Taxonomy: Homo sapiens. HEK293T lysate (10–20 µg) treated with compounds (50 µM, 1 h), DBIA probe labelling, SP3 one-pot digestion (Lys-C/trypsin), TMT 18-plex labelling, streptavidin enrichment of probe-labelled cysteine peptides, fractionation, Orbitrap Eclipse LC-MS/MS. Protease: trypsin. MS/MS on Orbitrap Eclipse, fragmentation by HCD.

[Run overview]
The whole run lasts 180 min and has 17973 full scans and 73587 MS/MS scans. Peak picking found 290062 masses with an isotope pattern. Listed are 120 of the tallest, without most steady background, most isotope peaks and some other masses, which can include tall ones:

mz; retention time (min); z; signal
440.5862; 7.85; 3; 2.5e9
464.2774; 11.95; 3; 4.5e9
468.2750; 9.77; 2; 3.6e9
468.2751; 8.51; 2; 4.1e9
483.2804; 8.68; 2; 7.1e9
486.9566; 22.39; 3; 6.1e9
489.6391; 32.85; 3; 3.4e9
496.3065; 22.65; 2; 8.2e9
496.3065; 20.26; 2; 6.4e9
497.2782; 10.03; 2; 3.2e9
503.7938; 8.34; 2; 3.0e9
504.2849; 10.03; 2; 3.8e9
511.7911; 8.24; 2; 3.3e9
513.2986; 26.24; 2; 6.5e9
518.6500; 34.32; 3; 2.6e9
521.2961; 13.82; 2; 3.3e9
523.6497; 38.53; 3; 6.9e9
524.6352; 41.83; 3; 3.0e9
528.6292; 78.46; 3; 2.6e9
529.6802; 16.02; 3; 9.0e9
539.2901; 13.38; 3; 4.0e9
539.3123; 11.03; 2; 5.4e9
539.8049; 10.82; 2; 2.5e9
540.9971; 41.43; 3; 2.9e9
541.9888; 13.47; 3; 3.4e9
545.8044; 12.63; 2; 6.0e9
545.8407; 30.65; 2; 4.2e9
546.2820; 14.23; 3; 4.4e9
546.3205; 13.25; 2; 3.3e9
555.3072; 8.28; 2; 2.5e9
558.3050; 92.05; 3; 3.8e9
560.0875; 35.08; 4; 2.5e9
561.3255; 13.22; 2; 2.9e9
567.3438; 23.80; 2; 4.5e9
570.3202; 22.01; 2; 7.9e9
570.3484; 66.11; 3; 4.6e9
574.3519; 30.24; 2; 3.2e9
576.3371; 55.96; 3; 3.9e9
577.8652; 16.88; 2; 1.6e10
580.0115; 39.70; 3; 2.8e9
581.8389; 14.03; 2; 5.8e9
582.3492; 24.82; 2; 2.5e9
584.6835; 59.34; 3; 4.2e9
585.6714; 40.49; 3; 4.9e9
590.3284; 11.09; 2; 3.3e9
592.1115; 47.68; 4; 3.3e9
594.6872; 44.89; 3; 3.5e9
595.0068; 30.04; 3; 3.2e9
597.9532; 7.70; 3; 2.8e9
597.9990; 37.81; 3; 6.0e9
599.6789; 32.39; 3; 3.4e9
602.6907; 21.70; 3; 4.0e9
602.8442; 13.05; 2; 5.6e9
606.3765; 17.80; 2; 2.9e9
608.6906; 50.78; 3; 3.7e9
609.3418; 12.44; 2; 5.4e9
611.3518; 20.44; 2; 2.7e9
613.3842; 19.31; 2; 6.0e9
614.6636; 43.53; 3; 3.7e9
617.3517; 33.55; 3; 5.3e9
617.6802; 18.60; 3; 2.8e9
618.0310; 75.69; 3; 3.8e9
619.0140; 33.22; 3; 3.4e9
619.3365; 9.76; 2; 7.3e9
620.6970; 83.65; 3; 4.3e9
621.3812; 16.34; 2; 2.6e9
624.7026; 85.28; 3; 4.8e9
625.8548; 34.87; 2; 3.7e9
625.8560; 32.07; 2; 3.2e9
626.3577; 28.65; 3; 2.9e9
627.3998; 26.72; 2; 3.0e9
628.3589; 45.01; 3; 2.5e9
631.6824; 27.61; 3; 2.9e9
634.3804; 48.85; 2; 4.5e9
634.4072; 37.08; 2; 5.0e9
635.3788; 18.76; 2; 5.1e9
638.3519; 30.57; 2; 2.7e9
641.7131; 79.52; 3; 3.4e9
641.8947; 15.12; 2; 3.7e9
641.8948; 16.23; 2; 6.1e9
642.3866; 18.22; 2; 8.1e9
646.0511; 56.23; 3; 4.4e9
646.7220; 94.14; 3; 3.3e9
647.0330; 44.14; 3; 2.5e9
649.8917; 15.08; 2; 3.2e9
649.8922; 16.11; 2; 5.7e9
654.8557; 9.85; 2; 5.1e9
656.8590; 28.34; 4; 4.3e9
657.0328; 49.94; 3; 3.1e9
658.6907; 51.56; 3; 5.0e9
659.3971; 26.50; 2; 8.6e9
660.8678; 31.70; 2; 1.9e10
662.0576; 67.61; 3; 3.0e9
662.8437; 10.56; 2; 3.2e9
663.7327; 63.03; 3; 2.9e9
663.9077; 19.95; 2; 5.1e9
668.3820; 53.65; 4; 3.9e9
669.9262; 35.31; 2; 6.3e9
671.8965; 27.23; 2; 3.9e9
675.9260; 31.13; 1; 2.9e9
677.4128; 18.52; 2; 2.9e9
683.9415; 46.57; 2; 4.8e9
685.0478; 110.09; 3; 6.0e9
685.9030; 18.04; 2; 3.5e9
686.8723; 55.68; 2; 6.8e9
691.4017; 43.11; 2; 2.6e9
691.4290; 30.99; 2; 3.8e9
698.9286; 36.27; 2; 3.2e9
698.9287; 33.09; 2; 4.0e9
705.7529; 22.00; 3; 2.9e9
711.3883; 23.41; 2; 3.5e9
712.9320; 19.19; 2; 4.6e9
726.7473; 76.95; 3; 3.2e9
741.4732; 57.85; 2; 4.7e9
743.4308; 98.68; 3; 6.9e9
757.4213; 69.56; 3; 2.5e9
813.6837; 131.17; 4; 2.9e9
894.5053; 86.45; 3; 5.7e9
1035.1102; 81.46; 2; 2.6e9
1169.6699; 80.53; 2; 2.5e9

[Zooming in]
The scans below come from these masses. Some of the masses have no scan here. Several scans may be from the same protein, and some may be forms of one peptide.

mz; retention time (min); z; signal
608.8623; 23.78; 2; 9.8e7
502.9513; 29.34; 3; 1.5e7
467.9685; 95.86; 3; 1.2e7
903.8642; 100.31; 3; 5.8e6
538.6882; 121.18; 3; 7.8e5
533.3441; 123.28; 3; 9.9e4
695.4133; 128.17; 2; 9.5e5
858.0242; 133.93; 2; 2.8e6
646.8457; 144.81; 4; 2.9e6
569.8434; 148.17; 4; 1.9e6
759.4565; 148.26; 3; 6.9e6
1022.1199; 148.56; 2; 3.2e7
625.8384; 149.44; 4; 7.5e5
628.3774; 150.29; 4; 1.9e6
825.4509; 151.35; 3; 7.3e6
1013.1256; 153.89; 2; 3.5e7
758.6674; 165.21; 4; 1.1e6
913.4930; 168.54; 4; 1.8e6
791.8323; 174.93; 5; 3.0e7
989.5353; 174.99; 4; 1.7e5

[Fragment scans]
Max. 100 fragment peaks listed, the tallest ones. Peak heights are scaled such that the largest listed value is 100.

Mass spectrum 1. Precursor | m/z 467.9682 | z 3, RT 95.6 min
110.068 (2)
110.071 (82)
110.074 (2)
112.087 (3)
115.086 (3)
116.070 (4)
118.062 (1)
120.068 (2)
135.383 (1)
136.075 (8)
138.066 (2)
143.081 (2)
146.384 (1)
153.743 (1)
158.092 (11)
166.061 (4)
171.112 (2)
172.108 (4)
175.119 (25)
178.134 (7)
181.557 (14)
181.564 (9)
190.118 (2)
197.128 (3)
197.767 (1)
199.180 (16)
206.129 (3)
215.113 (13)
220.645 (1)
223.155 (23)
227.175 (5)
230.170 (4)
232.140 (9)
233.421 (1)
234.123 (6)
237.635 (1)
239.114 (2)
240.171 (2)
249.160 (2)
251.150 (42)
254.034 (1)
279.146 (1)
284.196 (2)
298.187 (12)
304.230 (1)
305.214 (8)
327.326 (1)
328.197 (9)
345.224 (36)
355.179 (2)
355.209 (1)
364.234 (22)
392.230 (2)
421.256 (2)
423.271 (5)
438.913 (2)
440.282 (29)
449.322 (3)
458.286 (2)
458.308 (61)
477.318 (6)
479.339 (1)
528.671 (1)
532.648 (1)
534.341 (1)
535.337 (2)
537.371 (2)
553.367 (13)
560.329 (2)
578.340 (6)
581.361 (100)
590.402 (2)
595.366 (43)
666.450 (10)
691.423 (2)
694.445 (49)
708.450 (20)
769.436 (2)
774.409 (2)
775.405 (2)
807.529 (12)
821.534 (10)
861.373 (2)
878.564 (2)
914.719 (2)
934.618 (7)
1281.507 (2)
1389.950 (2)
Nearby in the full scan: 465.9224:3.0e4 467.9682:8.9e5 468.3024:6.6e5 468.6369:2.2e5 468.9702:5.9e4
Peptide: (+304.21)-YLLLHLLGR
How sure: confident, 99%
Annotation: 581.361 b(2), 110.071 imm(H), 458.308 y(4), 694.445 b(3), 595.366 y(5), 251.150 int(LH), 345.224 y(3), 440.282 a(1), 175.119 y(1), 223.155 int(LH-CO), 364.234 int(LLH), 708.450 y(6), 199.180 int(LL-CO), 215.113 y(2)-NH3, 553.367 a(2), 298.187 y(5)²⁺, 807.529 b(4), 158.092 y(1)-NH3, 821.534 y(7), 666.450 a(3), 232.140 y(2), 328.197 y(3)-NH3, 305.214 cleaved tag, 136.075 imm(Y), 934.618 y(8), 477.318 int(LLLH), 578.340 y(5)-NH3, 227.175 int(LL), 112.087 imm(R-NH3), 691.423 y(6)-NH3, 171.112 int(LG), 284.196 int(LLG), 421.256 int(HLLG)

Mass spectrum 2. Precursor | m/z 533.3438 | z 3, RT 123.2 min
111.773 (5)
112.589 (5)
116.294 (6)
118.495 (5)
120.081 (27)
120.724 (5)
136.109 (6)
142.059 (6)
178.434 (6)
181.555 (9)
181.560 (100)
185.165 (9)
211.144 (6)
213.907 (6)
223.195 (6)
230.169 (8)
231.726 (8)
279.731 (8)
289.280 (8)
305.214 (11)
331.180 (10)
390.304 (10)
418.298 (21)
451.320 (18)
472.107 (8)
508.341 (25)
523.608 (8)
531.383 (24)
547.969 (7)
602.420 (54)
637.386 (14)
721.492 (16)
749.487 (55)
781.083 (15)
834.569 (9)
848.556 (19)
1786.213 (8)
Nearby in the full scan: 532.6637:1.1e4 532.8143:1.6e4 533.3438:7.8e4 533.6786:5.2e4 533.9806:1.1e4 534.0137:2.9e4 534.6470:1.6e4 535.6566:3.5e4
Peptide: (+304.21)-IIAFVLEGK(+304.21)
How sure: confident, 99%
Annotation: 749.487 b(4), 602.420 b(3), 120.081 imm(F), 508.341 y(2), 531.383 b(2), 418.298 b(1), 848.556 b(5), 451.320 y(1), 721.492 a(4), 637.386 y(3), 305.214 cleaved tag, 390.304 a(1)

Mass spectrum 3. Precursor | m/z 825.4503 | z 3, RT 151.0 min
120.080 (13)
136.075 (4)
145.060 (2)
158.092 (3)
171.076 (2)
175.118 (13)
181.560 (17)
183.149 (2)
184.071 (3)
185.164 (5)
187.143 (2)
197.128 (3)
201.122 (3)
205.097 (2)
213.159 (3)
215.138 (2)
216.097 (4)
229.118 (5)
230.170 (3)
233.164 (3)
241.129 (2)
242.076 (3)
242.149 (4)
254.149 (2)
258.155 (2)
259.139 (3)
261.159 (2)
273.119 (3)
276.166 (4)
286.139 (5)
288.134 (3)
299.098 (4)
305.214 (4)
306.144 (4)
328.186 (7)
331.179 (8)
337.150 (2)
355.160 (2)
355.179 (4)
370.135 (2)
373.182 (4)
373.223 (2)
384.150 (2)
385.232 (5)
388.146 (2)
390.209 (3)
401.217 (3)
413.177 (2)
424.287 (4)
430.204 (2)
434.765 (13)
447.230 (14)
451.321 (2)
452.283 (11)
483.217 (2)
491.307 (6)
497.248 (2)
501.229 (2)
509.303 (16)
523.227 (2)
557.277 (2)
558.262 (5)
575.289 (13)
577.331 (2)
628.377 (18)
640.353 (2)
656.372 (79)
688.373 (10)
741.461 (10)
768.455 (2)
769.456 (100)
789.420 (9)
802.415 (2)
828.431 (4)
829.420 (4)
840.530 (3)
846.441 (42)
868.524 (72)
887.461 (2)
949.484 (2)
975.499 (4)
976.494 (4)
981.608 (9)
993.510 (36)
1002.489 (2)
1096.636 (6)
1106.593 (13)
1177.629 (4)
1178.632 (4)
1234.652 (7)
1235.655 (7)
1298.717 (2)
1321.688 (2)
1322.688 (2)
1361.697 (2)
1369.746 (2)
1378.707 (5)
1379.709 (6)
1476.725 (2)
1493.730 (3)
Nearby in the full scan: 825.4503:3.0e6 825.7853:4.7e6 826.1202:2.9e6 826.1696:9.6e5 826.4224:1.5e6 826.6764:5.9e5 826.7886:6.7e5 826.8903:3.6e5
Peptide: (+304.21)-FGFIVIDGSGALFGTLQGNTR
How sure: confident, 99%
Annotation: 769.456 b(4), 656.372 b(3), 868.524 b(5), 846.441 y(8), 993.510 y(9), 628.377 a(3), 509.303 b(2), 447.230 y(4), 120.080 imm(F), 175.118 y(1), 575.289 y(5), 1106.593 y(10), 452.283 b(1), 741.461 a(4), 688.373 y(6), 789.420 y(7), 981.608 b(6), 1235.655 y(12) iso1, 1234.652 y(12), 328.186 int(VID), 1379.709 y(14) iso1, 1096.636 b(7), 558.262 y(5)-NH3, 1378.707 y(14), 185.164 int(IV-CO), 229.118 int(ID), 286.139 int(IDG), 424.287 a(1), 242.149 int(LQ), 373.182 y(3)-NH3, 216.097 int(NT), 276.166 y(2), 976.494 y(9)-H2O iso1, 975.499 y(9)-H2O, 828.431 y(8)-H2O, 829.420 y(8)-NH3, 1178.632 y(11) iso1, 1177.629 y(11), 305.214 cleaved tag, 306.144 int(FGT), 213.159 int(IV), 390.209 y(3), 1493.730 y(15), 197.128 int(TL-H2O), 288.134 int(FGT-H2O), 158.092 y(1)-NH3, 233.164 int(FI-CO), 259.139 y(2)-NH3, 273.119 int(GNT), 201.122 int(ID-CO), 840.530 a(5), 261.159 int(FI), 145.060 int(GS), 557.277 y(5)-H2O, 187.143 int(TL-CO), 215.138 int(TL), 1322.688 y(13) iso1, 430.204 y(4)-NH3, 258.155 y(2)-H2O, 1321.688 y(13), 205.097 int(GF)

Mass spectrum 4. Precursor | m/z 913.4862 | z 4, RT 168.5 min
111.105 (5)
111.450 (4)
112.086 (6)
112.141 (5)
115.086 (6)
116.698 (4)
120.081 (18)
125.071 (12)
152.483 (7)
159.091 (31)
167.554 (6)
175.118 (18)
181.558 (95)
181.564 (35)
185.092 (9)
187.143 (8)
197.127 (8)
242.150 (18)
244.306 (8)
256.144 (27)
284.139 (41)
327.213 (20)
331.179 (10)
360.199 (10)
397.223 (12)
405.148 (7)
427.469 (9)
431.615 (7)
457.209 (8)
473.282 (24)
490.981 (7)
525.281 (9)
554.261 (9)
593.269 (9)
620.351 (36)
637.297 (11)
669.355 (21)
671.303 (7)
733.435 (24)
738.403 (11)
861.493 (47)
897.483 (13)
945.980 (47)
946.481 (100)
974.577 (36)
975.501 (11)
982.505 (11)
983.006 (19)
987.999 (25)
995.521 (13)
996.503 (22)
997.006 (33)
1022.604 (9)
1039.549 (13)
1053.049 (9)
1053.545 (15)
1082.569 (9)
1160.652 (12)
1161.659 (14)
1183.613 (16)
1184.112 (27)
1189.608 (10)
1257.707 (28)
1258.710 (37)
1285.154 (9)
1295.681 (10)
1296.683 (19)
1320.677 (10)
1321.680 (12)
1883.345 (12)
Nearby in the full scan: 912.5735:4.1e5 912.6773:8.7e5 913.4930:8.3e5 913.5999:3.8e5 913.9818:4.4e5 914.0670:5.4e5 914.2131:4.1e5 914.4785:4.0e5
Peptide: AVRPWQWAWRPPPFDTLTTSPWLQLFINAR
How sure: confident, 99%
Annotation: 946.481 b(15)²⁺ iso1, 945.980 b(15)²⁺, 861.493 y(7), 1258.710 y(10) iso1, 620.351 y(5), 974.577 y(8), 997.006 b(16)²⁺ iso1, 159.091 imm(W), 1257.707 y(10), 987.999 b(16)-NH3²⁺, 473.282 y(4), 733.435 y(6), 996.503 b(16)²⁺, 669.355 b(10)²⁺, 327.213 b(3), 175.118 y(1), 120.081 imm(F), 1053.545 b(17)²⁺ iso1, 1161.659 y(9) iso1, 995.521 b(8), 1321.680 b(10)-NH3 iso1, 397.223 int(PWL), 1160.652 y(9), 738.403 b(6), 360.199 y(3), 1320.677 b(10)-NH3, 525.281 int(PWLQ), 554.261 int(PPPFD), 1053.049 b(17)²⁺, 457.209 int(PPFD), 112.086 imm(R-NH3)

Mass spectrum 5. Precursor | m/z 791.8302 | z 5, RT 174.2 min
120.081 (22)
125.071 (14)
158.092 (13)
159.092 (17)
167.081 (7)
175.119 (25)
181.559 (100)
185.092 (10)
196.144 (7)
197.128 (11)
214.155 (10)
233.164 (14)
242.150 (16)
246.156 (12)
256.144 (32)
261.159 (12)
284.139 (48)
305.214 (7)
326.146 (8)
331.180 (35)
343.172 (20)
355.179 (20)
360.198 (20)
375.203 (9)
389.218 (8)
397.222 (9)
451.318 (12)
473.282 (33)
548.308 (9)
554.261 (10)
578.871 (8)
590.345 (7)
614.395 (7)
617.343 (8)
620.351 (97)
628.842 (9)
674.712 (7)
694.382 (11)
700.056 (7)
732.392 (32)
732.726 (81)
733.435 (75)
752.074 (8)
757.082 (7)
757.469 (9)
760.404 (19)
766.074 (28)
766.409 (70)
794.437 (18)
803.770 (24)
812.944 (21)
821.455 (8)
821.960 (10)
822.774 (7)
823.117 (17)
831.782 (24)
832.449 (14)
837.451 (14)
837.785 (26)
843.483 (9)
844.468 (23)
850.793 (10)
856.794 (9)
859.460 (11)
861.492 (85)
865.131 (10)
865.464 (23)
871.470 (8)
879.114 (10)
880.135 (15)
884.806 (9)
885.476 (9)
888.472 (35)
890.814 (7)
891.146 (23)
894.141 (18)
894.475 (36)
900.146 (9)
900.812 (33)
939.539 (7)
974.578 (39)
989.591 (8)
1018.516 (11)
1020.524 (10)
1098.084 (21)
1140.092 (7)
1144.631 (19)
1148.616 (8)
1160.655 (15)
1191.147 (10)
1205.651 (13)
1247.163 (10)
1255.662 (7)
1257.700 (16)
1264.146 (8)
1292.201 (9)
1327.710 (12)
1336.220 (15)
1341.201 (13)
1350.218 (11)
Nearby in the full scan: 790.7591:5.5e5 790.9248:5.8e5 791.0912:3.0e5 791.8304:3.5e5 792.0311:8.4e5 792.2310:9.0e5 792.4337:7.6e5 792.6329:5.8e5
Compared with scan 4, this peptide measures about 304.20 Da heavier. Shared peaks include scan 4's y(3), y(4), y(5), y(6), y(7), y(8), y(9) and y(10). Shifted by that mass, divided by the ion's charge: that scan's b(10)²⁺ to 821.455, b(15)²⁺ to 1098.084, b(16)²⁺ to 1148.616.
Peptide: (+304.21)-AVRPWQWAWRPPPFDTLTTSPWLQLFINAR
How sure: confident, 99%
Annotation: 620.351 y(5), 861.492 y(7), 732.726 b(15)³⁺ iso1, 733.435 y(6), 766.409 b(16)³⁺ iso1, 974.578 y(8), 473.282 y(4), 732.392 b(15)³⁺, 766.074 b(16)³⁺, 837.785 b(18)³⁺ iso1, 175.119 y(1), 803.770 b(17)³⁺, 844.468 y(7)-NH3, 120.081 imm(F), 1098.084 b(15)²⁺, 812.944 b(10)-NH3²⁺, 343.172 y(3)-NH3, 360.198 y(3), 159.092 imm(W), 1257.700 y(10), 1160.655 y(9), 837.451 b(18)³⁺, 158.092 y(1)-NH3, 1341.201 b(20)-NH3²⁺, 1327.710 y(11)-NH3, 246.156 y(2), 1247.163 b(18)-NH3²⁺, 554.261 int(PPPFD), 821.960 b(10)²⁺ iso1, 397.222 int(PWL), 375.203 int(FIN), 900.146 b(20)³⁺, 389.218 int(QLF), 1148.616 b(16)²⁺, 821.455 b(10)²⁺, 1140.092 b(16)-NH3²⁺, 614.395 b(3)-NH3, 305.214 cleaved tag, 1255.662 b(18)²⁺

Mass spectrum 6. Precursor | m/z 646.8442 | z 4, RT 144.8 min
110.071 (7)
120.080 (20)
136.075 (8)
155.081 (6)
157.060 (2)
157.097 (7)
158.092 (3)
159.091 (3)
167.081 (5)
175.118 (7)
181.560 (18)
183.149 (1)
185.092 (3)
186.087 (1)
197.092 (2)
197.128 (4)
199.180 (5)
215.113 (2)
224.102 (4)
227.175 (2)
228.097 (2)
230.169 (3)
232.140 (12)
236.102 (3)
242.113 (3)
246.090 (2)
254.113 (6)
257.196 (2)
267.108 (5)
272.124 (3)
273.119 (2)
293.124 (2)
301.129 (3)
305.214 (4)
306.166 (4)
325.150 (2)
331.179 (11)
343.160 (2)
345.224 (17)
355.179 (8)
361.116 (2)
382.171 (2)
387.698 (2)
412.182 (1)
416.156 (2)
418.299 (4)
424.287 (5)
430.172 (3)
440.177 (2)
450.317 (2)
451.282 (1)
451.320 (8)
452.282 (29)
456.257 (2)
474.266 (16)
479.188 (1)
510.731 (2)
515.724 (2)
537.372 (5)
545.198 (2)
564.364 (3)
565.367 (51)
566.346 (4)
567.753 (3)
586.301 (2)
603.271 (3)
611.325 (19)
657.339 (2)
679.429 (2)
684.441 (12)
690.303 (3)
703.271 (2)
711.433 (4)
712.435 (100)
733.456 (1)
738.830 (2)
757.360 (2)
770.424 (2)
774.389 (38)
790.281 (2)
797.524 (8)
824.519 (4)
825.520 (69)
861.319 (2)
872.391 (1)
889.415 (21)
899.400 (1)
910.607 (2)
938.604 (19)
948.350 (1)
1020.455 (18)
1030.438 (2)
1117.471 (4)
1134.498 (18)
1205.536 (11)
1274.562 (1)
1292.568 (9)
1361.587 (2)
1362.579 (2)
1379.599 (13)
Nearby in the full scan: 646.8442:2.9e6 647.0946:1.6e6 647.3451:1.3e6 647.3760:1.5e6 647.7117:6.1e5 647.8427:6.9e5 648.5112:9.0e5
Peptide: (+304.21)-FLFLLLGPSSANMDYHEIGR
How sure: confident, 99%
Annotation: 712.435 b(3), 825.520 b(4), 565.367 b(2), 774.389 y(6), 452.282 b(1), 889.415 y(7), 120.080 imm(F), 938.604 b(5), 611.325 y(5), 1134.498 y(9), 1020.455 y(8), 345.224 y(3), 474.266 y(4), 1379.599 y(12), 684.441 a(3), 232.140 y(2), 1205.536 y(10), 1292.568 y(11), 136.075 imm(Y), 797.524 a(4), 175.118 y(1), 110.071 imm(H), 157.097 int(PS-CO), 254.113 int(PSS-H2O), 155.081 int(GP), 199.180 int(LL-CO), 424.287 a(1), 537.372 a(2), 267.108 int(HE), 167.081 int(PS-H2O), 305.214 cleaved tag, 224.102 int(GPS-H2O), 1117.471 y(9)-NH3, 306.166 y(5)²⁺, 430.172 int(YHE), 301.129 int(YH), 272.124 int(PSS), 185.092 int(PS), 690.303 y(12)²⁺, 603.271 y(10)²⁺, 567.753 y(9)²⁺, 242.113 int(GPS), 158.092 y(1)-NH3, 416.156 int(DYH), 227.175 int(LL), 757.360 y(6)-NH3, 1362.579 y(12)-NH3, 387.698 y(6)²⁺, 545.198 int(DYHE), 1361.587 y(12)-H2O, 343.160 int(PSSA), 215.113 y(2)-NH3, 510.731 y(8)²⁺, 361.116 int(NMD), 910.607 a(5), 273.119 int(SAN), 456.257 y(4)-H2O, 246.090 int(NM), 738.830 y(13)²⁺, 872.391 y(7)-NH3, 186.087 int(AN), 1274.562 y(11)-H2O

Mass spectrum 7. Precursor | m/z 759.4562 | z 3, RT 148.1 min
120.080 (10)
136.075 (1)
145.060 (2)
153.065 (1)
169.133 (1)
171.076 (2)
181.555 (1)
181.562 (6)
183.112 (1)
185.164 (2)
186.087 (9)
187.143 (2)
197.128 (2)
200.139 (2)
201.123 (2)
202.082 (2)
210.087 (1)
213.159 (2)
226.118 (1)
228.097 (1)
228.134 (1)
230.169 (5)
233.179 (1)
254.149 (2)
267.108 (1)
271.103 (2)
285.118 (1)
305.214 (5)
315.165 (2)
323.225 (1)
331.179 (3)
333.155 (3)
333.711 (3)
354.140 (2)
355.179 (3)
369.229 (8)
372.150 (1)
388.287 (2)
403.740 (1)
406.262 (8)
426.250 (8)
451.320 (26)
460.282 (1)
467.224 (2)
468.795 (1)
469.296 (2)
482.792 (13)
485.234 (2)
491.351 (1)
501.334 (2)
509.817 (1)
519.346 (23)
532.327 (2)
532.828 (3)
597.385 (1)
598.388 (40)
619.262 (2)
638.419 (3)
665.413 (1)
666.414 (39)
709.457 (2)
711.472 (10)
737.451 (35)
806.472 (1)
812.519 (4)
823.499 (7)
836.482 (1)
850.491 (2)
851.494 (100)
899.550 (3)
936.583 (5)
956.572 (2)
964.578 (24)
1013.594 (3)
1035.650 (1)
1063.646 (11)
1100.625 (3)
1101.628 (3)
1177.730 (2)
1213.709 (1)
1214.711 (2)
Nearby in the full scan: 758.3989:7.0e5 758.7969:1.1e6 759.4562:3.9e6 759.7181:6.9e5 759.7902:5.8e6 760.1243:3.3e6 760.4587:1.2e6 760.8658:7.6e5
Peptide: (+304.21)-TLFANIVLSGGSTLFK(+304.21)
How sure: confident, 99%
Annotation: 851.494 b(5), 598.388 y(2), 666.414 b(3), 737.451 b(4), 451.320 y(1), 964.578 b(6), 519.346 b(2), 1063.646 b(7), 120.080 imm(F), 711.472 y(3), 186.087 int(AN), 406.262 b(1), 823.499 a(5), 305.214 cleaved tag, 936.583 a(6), 812.519 y(4), 333.155 int(FAN), 1013.594 y(7), 1101.628 y(8) iso1, 1100.625 y(8), 638.419 a(3), 899.550 y(5), 200.139 int(NI-CO), 202.082 int(SGG), 213.159 int(IV), 185.164 int(IV-CO), 201.123 int(LS), 956.572 y(6), 501.334 b(2)-H2O, 709.457 a(4), 145.060 int(SG), 315.165 int(LSGG), 228.134 int(NI), 491.351 a(2), 1035.650 a(7), 183.112 int(LS-H2O), 1213.709 y(9)

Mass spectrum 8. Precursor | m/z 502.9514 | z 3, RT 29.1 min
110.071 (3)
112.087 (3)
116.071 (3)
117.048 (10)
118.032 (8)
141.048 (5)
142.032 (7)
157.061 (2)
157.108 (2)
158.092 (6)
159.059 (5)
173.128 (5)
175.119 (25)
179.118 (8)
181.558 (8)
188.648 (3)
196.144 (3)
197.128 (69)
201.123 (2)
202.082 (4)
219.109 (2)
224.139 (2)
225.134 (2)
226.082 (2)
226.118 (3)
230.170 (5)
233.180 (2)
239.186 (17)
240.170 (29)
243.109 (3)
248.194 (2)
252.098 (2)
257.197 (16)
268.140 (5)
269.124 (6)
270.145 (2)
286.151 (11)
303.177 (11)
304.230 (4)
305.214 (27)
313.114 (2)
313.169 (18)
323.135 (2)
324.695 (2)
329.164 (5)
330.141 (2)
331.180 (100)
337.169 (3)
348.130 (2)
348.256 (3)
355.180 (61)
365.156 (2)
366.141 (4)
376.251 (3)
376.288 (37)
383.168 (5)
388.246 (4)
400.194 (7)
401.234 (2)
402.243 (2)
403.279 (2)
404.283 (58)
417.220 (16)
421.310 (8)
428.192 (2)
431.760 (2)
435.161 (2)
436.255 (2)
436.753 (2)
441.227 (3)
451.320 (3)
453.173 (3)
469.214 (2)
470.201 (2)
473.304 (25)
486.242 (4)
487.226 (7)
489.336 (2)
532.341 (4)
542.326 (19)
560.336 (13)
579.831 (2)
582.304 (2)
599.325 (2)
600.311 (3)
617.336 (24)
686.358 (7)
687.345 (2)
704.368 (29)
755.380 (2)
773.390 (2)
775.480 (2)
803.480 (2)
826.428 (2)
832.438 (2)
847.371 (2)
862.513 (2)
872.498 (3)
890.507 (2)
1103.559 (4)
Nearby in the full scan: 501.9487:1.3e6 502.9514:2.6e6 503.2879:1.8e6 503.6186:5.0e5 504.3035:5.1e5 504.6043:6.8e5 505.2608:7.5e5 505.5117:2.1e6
Peptide: unassigned

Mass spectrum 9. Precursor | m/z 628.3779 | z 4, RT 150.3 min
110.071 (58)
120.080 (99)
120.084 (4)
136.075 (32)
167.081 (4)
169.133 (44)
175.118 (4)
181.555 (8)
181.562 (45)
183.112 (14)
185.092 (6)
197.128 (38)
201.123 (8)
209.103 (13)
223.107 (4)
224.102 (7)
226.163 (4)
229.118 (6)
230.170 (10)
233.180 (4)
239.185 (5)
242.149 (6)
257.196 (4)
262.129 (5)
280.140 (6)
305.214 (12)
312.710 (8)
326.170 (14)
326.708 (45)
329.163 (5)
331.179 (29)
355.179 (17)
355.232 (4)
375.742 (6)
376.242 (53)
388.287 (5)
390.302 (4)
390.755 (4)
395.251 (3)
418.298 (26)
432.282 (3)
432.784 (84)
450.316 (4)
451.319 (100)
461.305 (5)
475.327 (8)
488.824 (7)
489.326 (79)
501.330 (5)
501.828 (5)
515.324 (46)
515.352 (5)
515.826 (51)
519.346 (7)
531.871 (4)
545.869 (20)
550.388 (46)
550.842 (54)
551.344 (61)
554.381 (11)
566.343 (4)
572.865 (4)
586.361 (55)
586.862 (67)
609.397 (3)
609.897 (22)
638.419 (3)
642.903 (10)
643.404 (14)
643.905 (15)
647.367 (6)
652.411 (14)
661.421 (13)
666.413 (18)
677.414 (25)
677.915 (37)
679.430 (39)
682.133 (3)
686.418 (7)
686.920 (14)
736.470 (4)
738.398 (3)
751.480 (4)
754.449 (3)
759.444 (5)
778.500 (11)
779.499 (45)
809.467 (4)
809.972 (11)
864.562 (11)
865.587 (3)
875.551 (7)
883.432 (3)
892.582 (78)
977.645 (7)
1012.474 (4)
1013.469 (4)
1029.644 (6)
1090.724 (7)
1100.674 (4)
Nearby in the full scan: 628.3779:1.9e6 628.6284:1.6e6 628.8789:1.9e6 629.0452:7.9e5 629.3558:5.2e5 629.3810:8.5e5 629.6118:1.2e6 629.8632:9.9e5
Peptide: (+304.21)-LTFLLHAALSYTPVEVK(+304.21)
How sure: confident, 99%
Annotation: 451.319 y(1), 120.080 imm(F), 892.582 b(5), 586.862 b(8)²⁺ iso1, 551.344 b(7)²⁺ iso1, 110.071 imm(H), 586.361 b(8)²⁺, 550.842 b(7)²⁺, 515.826 b(6)²⁺ iso1, 515.324 b(6)²⁺, 550.388 y(2), 779.499 b(4), 169.133 int(PV-CO), 679.430 y(3), 197.128 int(PV), 677.915 b(10)-H2O²⁺ iso1, 136.075 imm(Y), 418.298 b(1), 677.414 b(10)-H2O²⁺, 666.413 b(3), 643.905 b(9)²⁺ iso2, 183.112 int(LS-H2O), 643.404 b(9)²⁺ iso1, 326.170 int(PVE), 661.421 y(3)-H2O, 209.103 int(HA), 305.214 cleaved tag, 778.500 y(4), 642.903 b(9)²⁺, 201.123 int(LS), 686.418 b(10)²⁺, 875.551 y(5), 519.346 b(2), 229.118 int(VE), 1029.644 b(6), 280.140 int(HAA), 501.330 b(2)-H2O, 1100.674 b(7), 390.302 a(1), 226.163 y(1)²⁺, 809.467 b(12)-H2O²⁺, 638.419 a(3)

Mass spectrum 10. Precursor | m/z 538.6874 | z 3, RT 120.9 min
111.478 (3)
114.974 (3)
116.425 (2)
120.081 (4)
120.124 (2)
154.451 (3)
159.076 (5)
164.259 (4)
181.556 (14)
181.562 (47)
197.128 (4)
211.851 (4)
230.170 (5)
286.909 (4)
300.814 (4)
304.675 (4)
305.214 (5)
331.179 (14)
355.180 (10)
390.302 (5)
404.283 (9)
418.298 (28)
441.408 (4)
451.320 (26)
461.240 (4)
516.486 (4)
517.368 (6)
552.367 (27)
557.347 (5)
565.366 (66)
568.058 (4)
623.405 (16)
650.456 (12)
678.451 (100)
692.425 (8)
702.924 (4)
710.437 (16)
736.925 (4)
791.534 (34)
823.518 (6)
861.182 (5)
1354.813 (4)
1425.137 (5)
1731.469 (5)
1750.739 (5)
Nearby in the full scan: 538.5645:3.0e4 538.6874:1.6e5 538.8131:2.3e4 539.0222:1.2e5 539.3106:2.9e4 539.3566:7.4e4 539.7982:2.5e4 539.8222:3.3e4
Peptide: (+304.21)-LFLIISATK(+304.21)
How sure: confident, 99%
Annotation: 678.451 b(3), 565.366 b(2), 791.534 b(4), 418.298 b(1), 552.367 y(2), 451.320 y(1), 623.405 y(3), 710.437 y(4), 650.456 a(3), 692.425 y(4)-H2O, 823.518 y(5), 305.214 cleaved tag, 390.302 a(1), 159.076 int(SA), 120.081 imm(F)

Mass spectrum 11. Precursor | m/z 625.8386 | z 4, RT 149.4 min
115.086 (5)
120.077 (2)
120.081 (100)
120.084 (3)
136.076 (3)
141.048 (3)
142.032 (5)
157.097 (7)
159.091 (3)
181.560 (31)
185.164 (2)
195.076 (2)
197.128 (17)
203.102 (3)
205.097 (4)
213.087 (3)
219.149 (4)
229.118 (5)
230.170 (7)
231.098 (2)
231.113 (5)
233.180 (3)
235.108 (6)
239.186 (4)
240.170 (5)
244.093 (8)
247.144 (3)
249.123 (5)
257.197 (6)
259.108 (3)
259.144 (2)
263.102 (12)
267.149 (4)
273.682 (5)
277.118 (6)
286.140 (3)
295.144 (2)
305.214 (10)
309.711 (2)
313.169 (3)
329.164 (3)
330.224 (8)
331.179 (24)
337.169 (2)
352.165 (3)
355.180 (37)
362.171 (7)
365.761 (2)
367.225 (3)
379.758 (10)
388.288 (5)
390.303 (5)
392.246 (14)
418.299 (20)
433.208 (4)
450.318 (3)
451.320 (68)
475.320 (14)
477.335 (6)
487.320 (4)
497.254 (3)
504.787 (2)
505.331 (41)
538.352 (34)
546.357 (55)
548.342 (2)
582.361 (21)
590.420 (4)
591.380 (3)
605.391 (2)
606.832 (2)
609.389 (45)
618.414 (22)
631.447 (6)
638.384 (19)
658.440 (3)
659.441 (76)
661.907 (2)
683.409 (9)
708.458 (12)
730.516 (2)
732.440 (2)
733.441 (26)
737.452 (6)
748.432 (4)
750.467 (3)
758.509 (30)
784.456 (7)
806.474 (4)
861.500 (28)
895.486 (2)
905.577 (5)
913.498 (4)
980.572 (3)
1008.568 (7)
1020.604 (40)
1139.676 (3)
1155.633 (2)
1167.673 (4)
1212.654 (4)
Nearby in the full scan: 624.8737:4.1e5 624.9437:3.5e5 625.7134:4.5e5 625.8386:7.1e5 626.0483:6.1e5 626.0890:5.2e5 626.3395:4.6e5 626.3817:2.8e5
Peptide: (+304.21)-SLIDQFFGVEFETTMK(+304.21)
How sure: confident, 99%
Annotation: 120.081 imm(F), 451.320 y(1), 505.331 b(2), 861.500 b(5), 733.441 b(4), 618.414 b(3), 582.361 y(2), 392.246 b(1), 305.214 cleaved tag, 683.409 y(3), 1008.568 b(6), 784.456 y(4), 477.335 a(2), 590.420 a(3), 433.208 int(FGVE), 487.320 b(2)-H2O, 913.498 y(5), 1212.654 b(8), 286.140 int(GVE), 352.165 int(FFG), 980.572 a(6), 895.486 y(5)-H2O, 1155.633 b(7)

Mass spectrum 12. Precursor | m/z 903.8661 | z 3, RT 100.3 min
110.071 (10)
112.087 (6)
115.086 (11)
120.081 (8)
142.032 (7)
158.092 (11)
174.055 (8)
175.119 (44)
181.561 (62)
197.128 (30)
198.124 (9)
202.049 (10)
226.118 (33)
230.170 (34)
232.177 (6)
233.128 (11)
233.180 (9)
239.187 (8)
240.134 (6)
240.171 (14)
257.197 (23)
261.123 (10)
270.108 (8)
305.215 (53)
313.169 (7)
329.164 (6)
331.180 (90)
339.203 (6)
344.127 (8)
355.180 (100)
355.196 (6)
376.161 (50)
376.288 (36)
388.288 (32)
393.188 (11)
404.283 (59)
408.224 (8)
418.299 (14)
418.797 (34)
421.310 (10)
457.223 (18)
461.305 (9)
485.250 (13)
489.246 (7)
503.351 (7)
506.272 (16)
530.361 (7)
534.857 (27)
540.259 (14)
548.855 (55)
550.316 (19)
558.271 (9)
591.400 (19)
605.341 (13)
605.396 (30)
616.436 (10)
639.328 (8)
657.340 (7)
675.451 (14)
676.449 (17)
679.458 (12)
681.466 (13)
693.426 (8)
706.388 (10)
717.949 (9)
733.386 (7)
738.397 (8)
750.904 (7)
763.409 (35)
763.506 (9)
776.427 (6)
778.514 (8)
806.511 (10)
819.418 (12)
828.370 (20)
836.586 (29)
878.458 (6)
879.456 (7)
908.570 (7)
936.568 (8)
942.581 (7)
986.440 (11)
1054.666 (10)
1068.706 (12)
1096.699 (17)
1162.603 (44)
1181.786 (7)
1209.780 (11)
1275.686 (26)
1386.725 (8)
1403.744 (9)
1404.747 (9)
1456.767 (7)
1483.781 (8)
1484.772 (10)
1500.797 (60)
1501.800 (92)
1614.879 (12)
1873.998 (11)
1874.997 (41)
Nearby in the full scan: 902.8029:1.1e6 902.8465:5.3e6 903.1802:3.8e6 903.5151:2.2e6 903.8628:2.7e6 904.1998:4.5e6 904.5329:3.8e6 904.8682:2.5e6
Peptide: unknown

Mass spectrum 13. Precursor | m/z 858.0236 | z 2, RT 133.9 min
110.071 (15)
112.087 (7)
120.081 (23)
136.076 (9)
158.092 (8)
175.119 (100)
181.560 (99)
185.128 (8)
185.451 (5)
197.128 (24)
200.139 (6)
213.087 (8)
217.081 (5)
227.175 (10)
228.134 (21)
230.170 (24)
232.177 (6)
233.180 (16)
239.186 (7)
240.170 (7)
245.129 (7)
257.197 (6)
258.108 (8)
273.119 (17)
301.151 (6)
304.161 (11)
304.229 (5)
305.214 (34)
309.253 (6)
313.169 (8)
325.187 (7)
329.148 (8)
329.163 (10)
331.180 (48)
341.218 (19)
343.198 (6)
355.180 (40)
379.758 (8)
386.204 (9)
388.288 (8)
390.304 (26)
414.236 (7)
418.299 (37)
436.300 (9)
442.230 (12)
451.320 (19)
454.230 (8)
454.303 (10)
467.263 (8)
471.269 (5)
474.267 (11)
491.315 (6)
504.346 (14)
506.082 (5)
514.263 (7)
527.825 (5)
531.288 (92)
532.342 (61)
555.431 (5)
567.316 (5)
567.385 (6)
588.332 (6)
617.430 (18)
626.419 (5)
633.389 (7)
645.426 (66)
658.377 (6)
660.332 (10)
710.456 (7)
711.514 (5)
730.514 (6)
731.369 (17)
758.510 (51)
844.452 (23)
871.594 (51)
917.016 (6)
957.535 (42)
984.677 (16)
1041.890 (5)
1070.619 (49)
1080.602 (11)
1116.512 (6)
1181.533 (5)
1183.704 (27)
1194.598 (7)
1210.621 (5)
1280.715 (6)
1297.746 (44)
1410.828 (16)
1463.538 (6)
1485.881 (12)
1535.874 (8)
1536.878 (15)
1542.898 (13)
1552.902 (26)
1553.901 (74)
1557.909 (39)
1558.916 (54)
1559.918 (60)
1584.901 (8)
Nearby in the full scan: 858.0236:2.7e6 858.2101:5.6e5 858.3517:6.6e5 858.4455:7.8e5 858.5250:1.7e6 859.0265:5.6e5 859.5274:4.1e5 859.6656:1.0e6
Peptide: (+304.21)-LNIIIIAEGAIDR
How sure: confident, 99%
Annotation: 175.119 y(1), 531.288 y(5), 645.426 b(3), 532.342 b(2), 871.594 b(5), 758.510 b(4), 1070.619 y(10), 1297.746 y(12), 957.535 y(9), 418.299 b(1), 305.214 cleaved tag, 1183.704 y(11), 390.304 a(1), 844.452 y(8), 228.134 int(NI), 341.218 int(NII), 617.430 a(3), 731.369 y(7), 273.119 y(2)-NH3, 984.677 b(6), 504.346 a(2), 474.267 y(4), 454.303 int(NIII), 227.175 int(II), 660.332 y(6), 386.204 y(3)-NH3, 158.092 y(1)-NH3, 258.108 int(AEG), 185.128 int(IA), 329.148 int(AEGA), 112.087 imm(R-NH3), 514.263 y(5)-NH3, 200.139 int(NI-CO), 1280.715 y(12)-NH3, 730.514 a(4)

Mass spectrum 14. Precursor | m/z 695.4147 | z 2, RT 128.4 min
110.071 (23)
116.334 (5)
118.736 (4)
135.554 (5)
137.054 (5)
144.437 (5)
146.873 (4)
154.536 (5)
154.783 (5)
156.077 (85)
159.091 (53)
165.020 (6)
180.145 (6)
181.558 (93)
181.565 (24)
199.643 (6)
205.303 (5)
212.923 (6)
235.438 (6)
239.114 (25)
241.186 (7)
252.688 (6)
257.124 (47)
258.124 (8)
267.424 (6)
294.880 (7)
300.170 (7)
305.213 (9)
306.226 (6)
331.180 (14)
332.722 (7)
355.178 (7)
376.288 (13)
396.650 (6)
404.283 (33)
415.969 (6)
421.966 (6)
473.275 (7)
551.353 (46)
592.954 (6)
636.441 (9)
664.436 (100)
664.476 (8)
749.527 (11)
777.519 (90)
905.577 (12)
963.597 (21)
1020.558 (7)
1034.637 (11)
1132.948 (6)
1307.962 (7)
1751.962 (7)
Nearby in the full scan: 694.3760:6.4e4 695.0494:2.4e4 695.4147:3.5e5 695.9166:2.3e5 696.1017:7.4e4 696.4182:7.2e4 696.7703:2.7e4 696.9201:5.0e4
Peptide: (+304.21)-VFLIWAVTH
How sure: confident, 99%
Annotation: 664.436 b(3), 777.519 b(4), 156.077 y(1), 159.091 imm(W), 257.124 y(2), 551.353 b(2), 404.283 b(1), 239.114 y(2)-H2O, 110.071 imm(H), 963.597 b(5), 376.288 a(1), 749.527 a(4), 1034.637 b(6), 636.441 a(3), 305.213 cleaved tag, 258.124 int(WA), 300.170 int(IW)

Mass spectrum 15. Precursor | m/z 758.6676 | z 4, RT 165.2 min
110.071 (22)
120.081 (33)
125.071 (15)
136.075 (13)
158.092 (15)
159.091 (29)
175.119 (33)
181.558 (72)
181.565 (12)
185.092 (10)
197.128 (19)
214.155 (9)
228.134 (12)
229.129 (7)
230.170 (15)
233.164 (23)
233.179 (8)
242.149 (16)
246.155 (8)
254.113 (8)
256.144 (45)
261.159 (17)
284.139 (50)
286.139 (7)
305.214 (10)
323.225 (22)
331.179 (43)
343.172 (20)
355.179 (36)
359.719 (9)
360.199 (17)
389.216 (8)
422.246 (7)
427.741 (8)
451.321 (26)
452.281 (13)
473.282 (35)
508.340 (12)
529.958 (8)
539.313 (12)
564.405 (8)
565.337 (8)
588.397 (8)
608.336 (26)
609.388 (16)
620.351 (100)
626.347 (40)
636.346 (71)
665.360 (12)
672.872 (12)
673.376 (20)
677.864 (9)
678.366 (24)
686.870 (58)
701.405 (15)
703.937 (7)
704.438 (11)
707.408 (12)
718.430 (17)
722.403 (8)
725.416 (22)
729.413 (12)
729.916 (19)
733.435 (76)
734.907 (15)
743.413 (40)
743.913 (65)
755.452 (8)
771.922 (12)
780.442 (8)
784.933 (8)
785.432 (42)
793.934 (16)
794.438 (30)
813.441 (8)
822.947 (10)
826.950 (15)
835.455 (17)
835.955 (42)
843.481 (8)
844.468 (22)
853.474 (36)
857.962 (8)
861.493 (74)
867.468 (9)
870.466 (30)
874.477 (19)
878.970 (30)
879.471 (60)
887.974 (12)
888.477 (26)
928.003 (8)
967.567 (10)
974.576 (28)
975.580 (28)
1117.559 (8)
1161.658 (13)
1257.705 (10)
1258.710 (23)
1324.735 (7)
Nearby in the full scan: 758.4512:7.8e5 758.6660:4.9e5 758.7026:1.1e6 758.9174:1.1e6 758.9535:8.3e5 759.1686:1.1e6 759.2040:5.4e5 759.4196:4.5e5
Against scan 4, the neutral mass is about 619.27 Da lighter. Shared peaks include scan 4's y(1), y(3), y(4), y(5), y(6), y(7), y(8) and y(10). Moved by the same mass, divided by the ion's charge: that scan's b(10)²⁺ to 359.719 (b(3)²⁺ here), b(15)²⁺ to 636.346 (b(8)²⁺ here), b(16)²⁺ to 686.870 (b(9)²⁺ here), b(17)²⁺ to 743.413 (b(10)²⁺ here).
Peptide: (+304.21)-AWRPPPFDTLTTSPWLQLFINAR
How sure: confident, 99%
Annotation: 620.351 y(5), 733.435 y(6), 861.493 y(7), 636.346 b(8)²⁺, 743.913 b(10)²⁺ iso1, 879.471 b(13)-H2O²⁺ iso1, 686.870 b(9)²⁺, 284.139 int(PW), 256.144 int(PW-CO), 785.432 int(PWLQLF), 743.413 b(10)²⁺, 473.282 y(4), 175.119 y(1), 120.081 imm(F), 794.438 b(11)²⁺ iso1, 878.970 b(13)-H2O²⁺, 159.091 imm(W), 975.580 y(8) iso1, 974.576 y(8), 233.164 int(LF-CO), 343.172 y(3)-NH3, 261.159 int(LF), 835.455 b(12)-H2O²⁺, 718.430 b(3), 360.199 y(3), 242.149 int(LQ), 793.934 b(11)²⁺, 701.405 b(3)-NH3, 158.092 y(1)-NH3, 672.872 y(11)²⁺, 887.974 b(13)²⁺, 228.134 int(IN), 305.214 cleaved tag, 1257.705 y(10), 185.092 int(SP), 677.864 b(9)-H2O²⁺, 359.719 b(3)²⁺, 214.155 int(LQ-CO), 784.933 b(11)-H2O²⁺, 389.216 int(QLF), 246.155 y(2), 286.139 int(TSP), 229.129 y(2)-NH3

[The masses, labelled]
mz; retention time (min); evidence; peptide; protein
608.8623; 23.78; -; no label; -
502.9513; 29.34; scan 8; no label; -
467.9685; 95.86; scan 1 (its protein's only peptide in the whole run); (+304.21)-YLLLHLLGR; TLK1 (or a close relative) (rests on one peptide)
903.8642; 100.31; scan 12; no label; -
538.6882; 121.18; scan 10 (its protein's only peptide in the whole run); (+304.21)-LFLIISATK(+304.21); AP5Z1 (rests on one peptide)
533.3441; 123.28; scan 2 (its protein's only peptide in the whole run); (+304.21)-IIAFVLEGK(+304.21); TGOLN2 (rests on one peptide)
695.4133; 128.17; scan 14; (+304.21)-VFLIWAVTH; HACD2
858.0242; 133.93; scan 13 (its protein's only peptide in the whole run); (+304.21)-LNIIIIAEGAIDR; PFKL (rests on one peptide)
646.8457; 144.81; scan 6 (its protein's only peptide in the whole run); (+304.21)-FLFLLLGPSSANMDYHEIGR; SLC4A2 (rests on one peptide)
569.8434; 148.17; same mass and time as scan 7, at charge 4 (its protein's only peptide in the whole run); (+304.21)-TLFANIVLSGGSTLFK(+304.21); ACTR1B (rests on one peptide)
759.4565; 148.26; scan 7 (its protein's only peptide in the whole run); (+304.21)-TLFANIVLSGGSTLFK(+304.21); ACTR1B (rests on one peptide)
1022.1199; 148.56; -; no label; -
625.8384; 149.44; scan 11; (+304.21)-SLIDQFFGVEFETTMK(+304.21); USP14
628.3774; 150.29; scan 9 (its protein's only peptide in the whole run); (+304.21)-LTFLLHAALSYTPVEVK(+304.21); C17orf75 (rests on one peptide)
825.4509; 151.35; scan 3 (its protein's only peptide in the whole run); (+304.21)-FGFIVIDGSGALFGTLQGNTR; ETF1 (rests on one peptide)
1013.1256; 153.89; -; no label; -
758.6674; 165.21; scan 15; (+304.21)-AWRPPPFDTLTTSPWLQLFINAR; PFAS
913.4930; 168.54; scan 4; AVRPWQWAWRPPPFDTLTTSPWLQLFINAR; PFAS
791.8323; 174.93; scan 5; (+304.21)-AVRPWQWAWRPPPFDTLTTSPWLQLFINAR; PFAS
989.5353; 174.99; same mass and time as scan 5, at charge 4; (+304.21)-AVRPWQWAWRPPPFDTLTTSPWLQLFINAR; PFAS

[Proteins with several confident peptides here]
- Scans 4, 5 and 15: 2 peptides of Phosphoribosylformylglycinamidine synthase (PFAS, O15067). These scans cover residues 1301-1330 of its 1338 residues.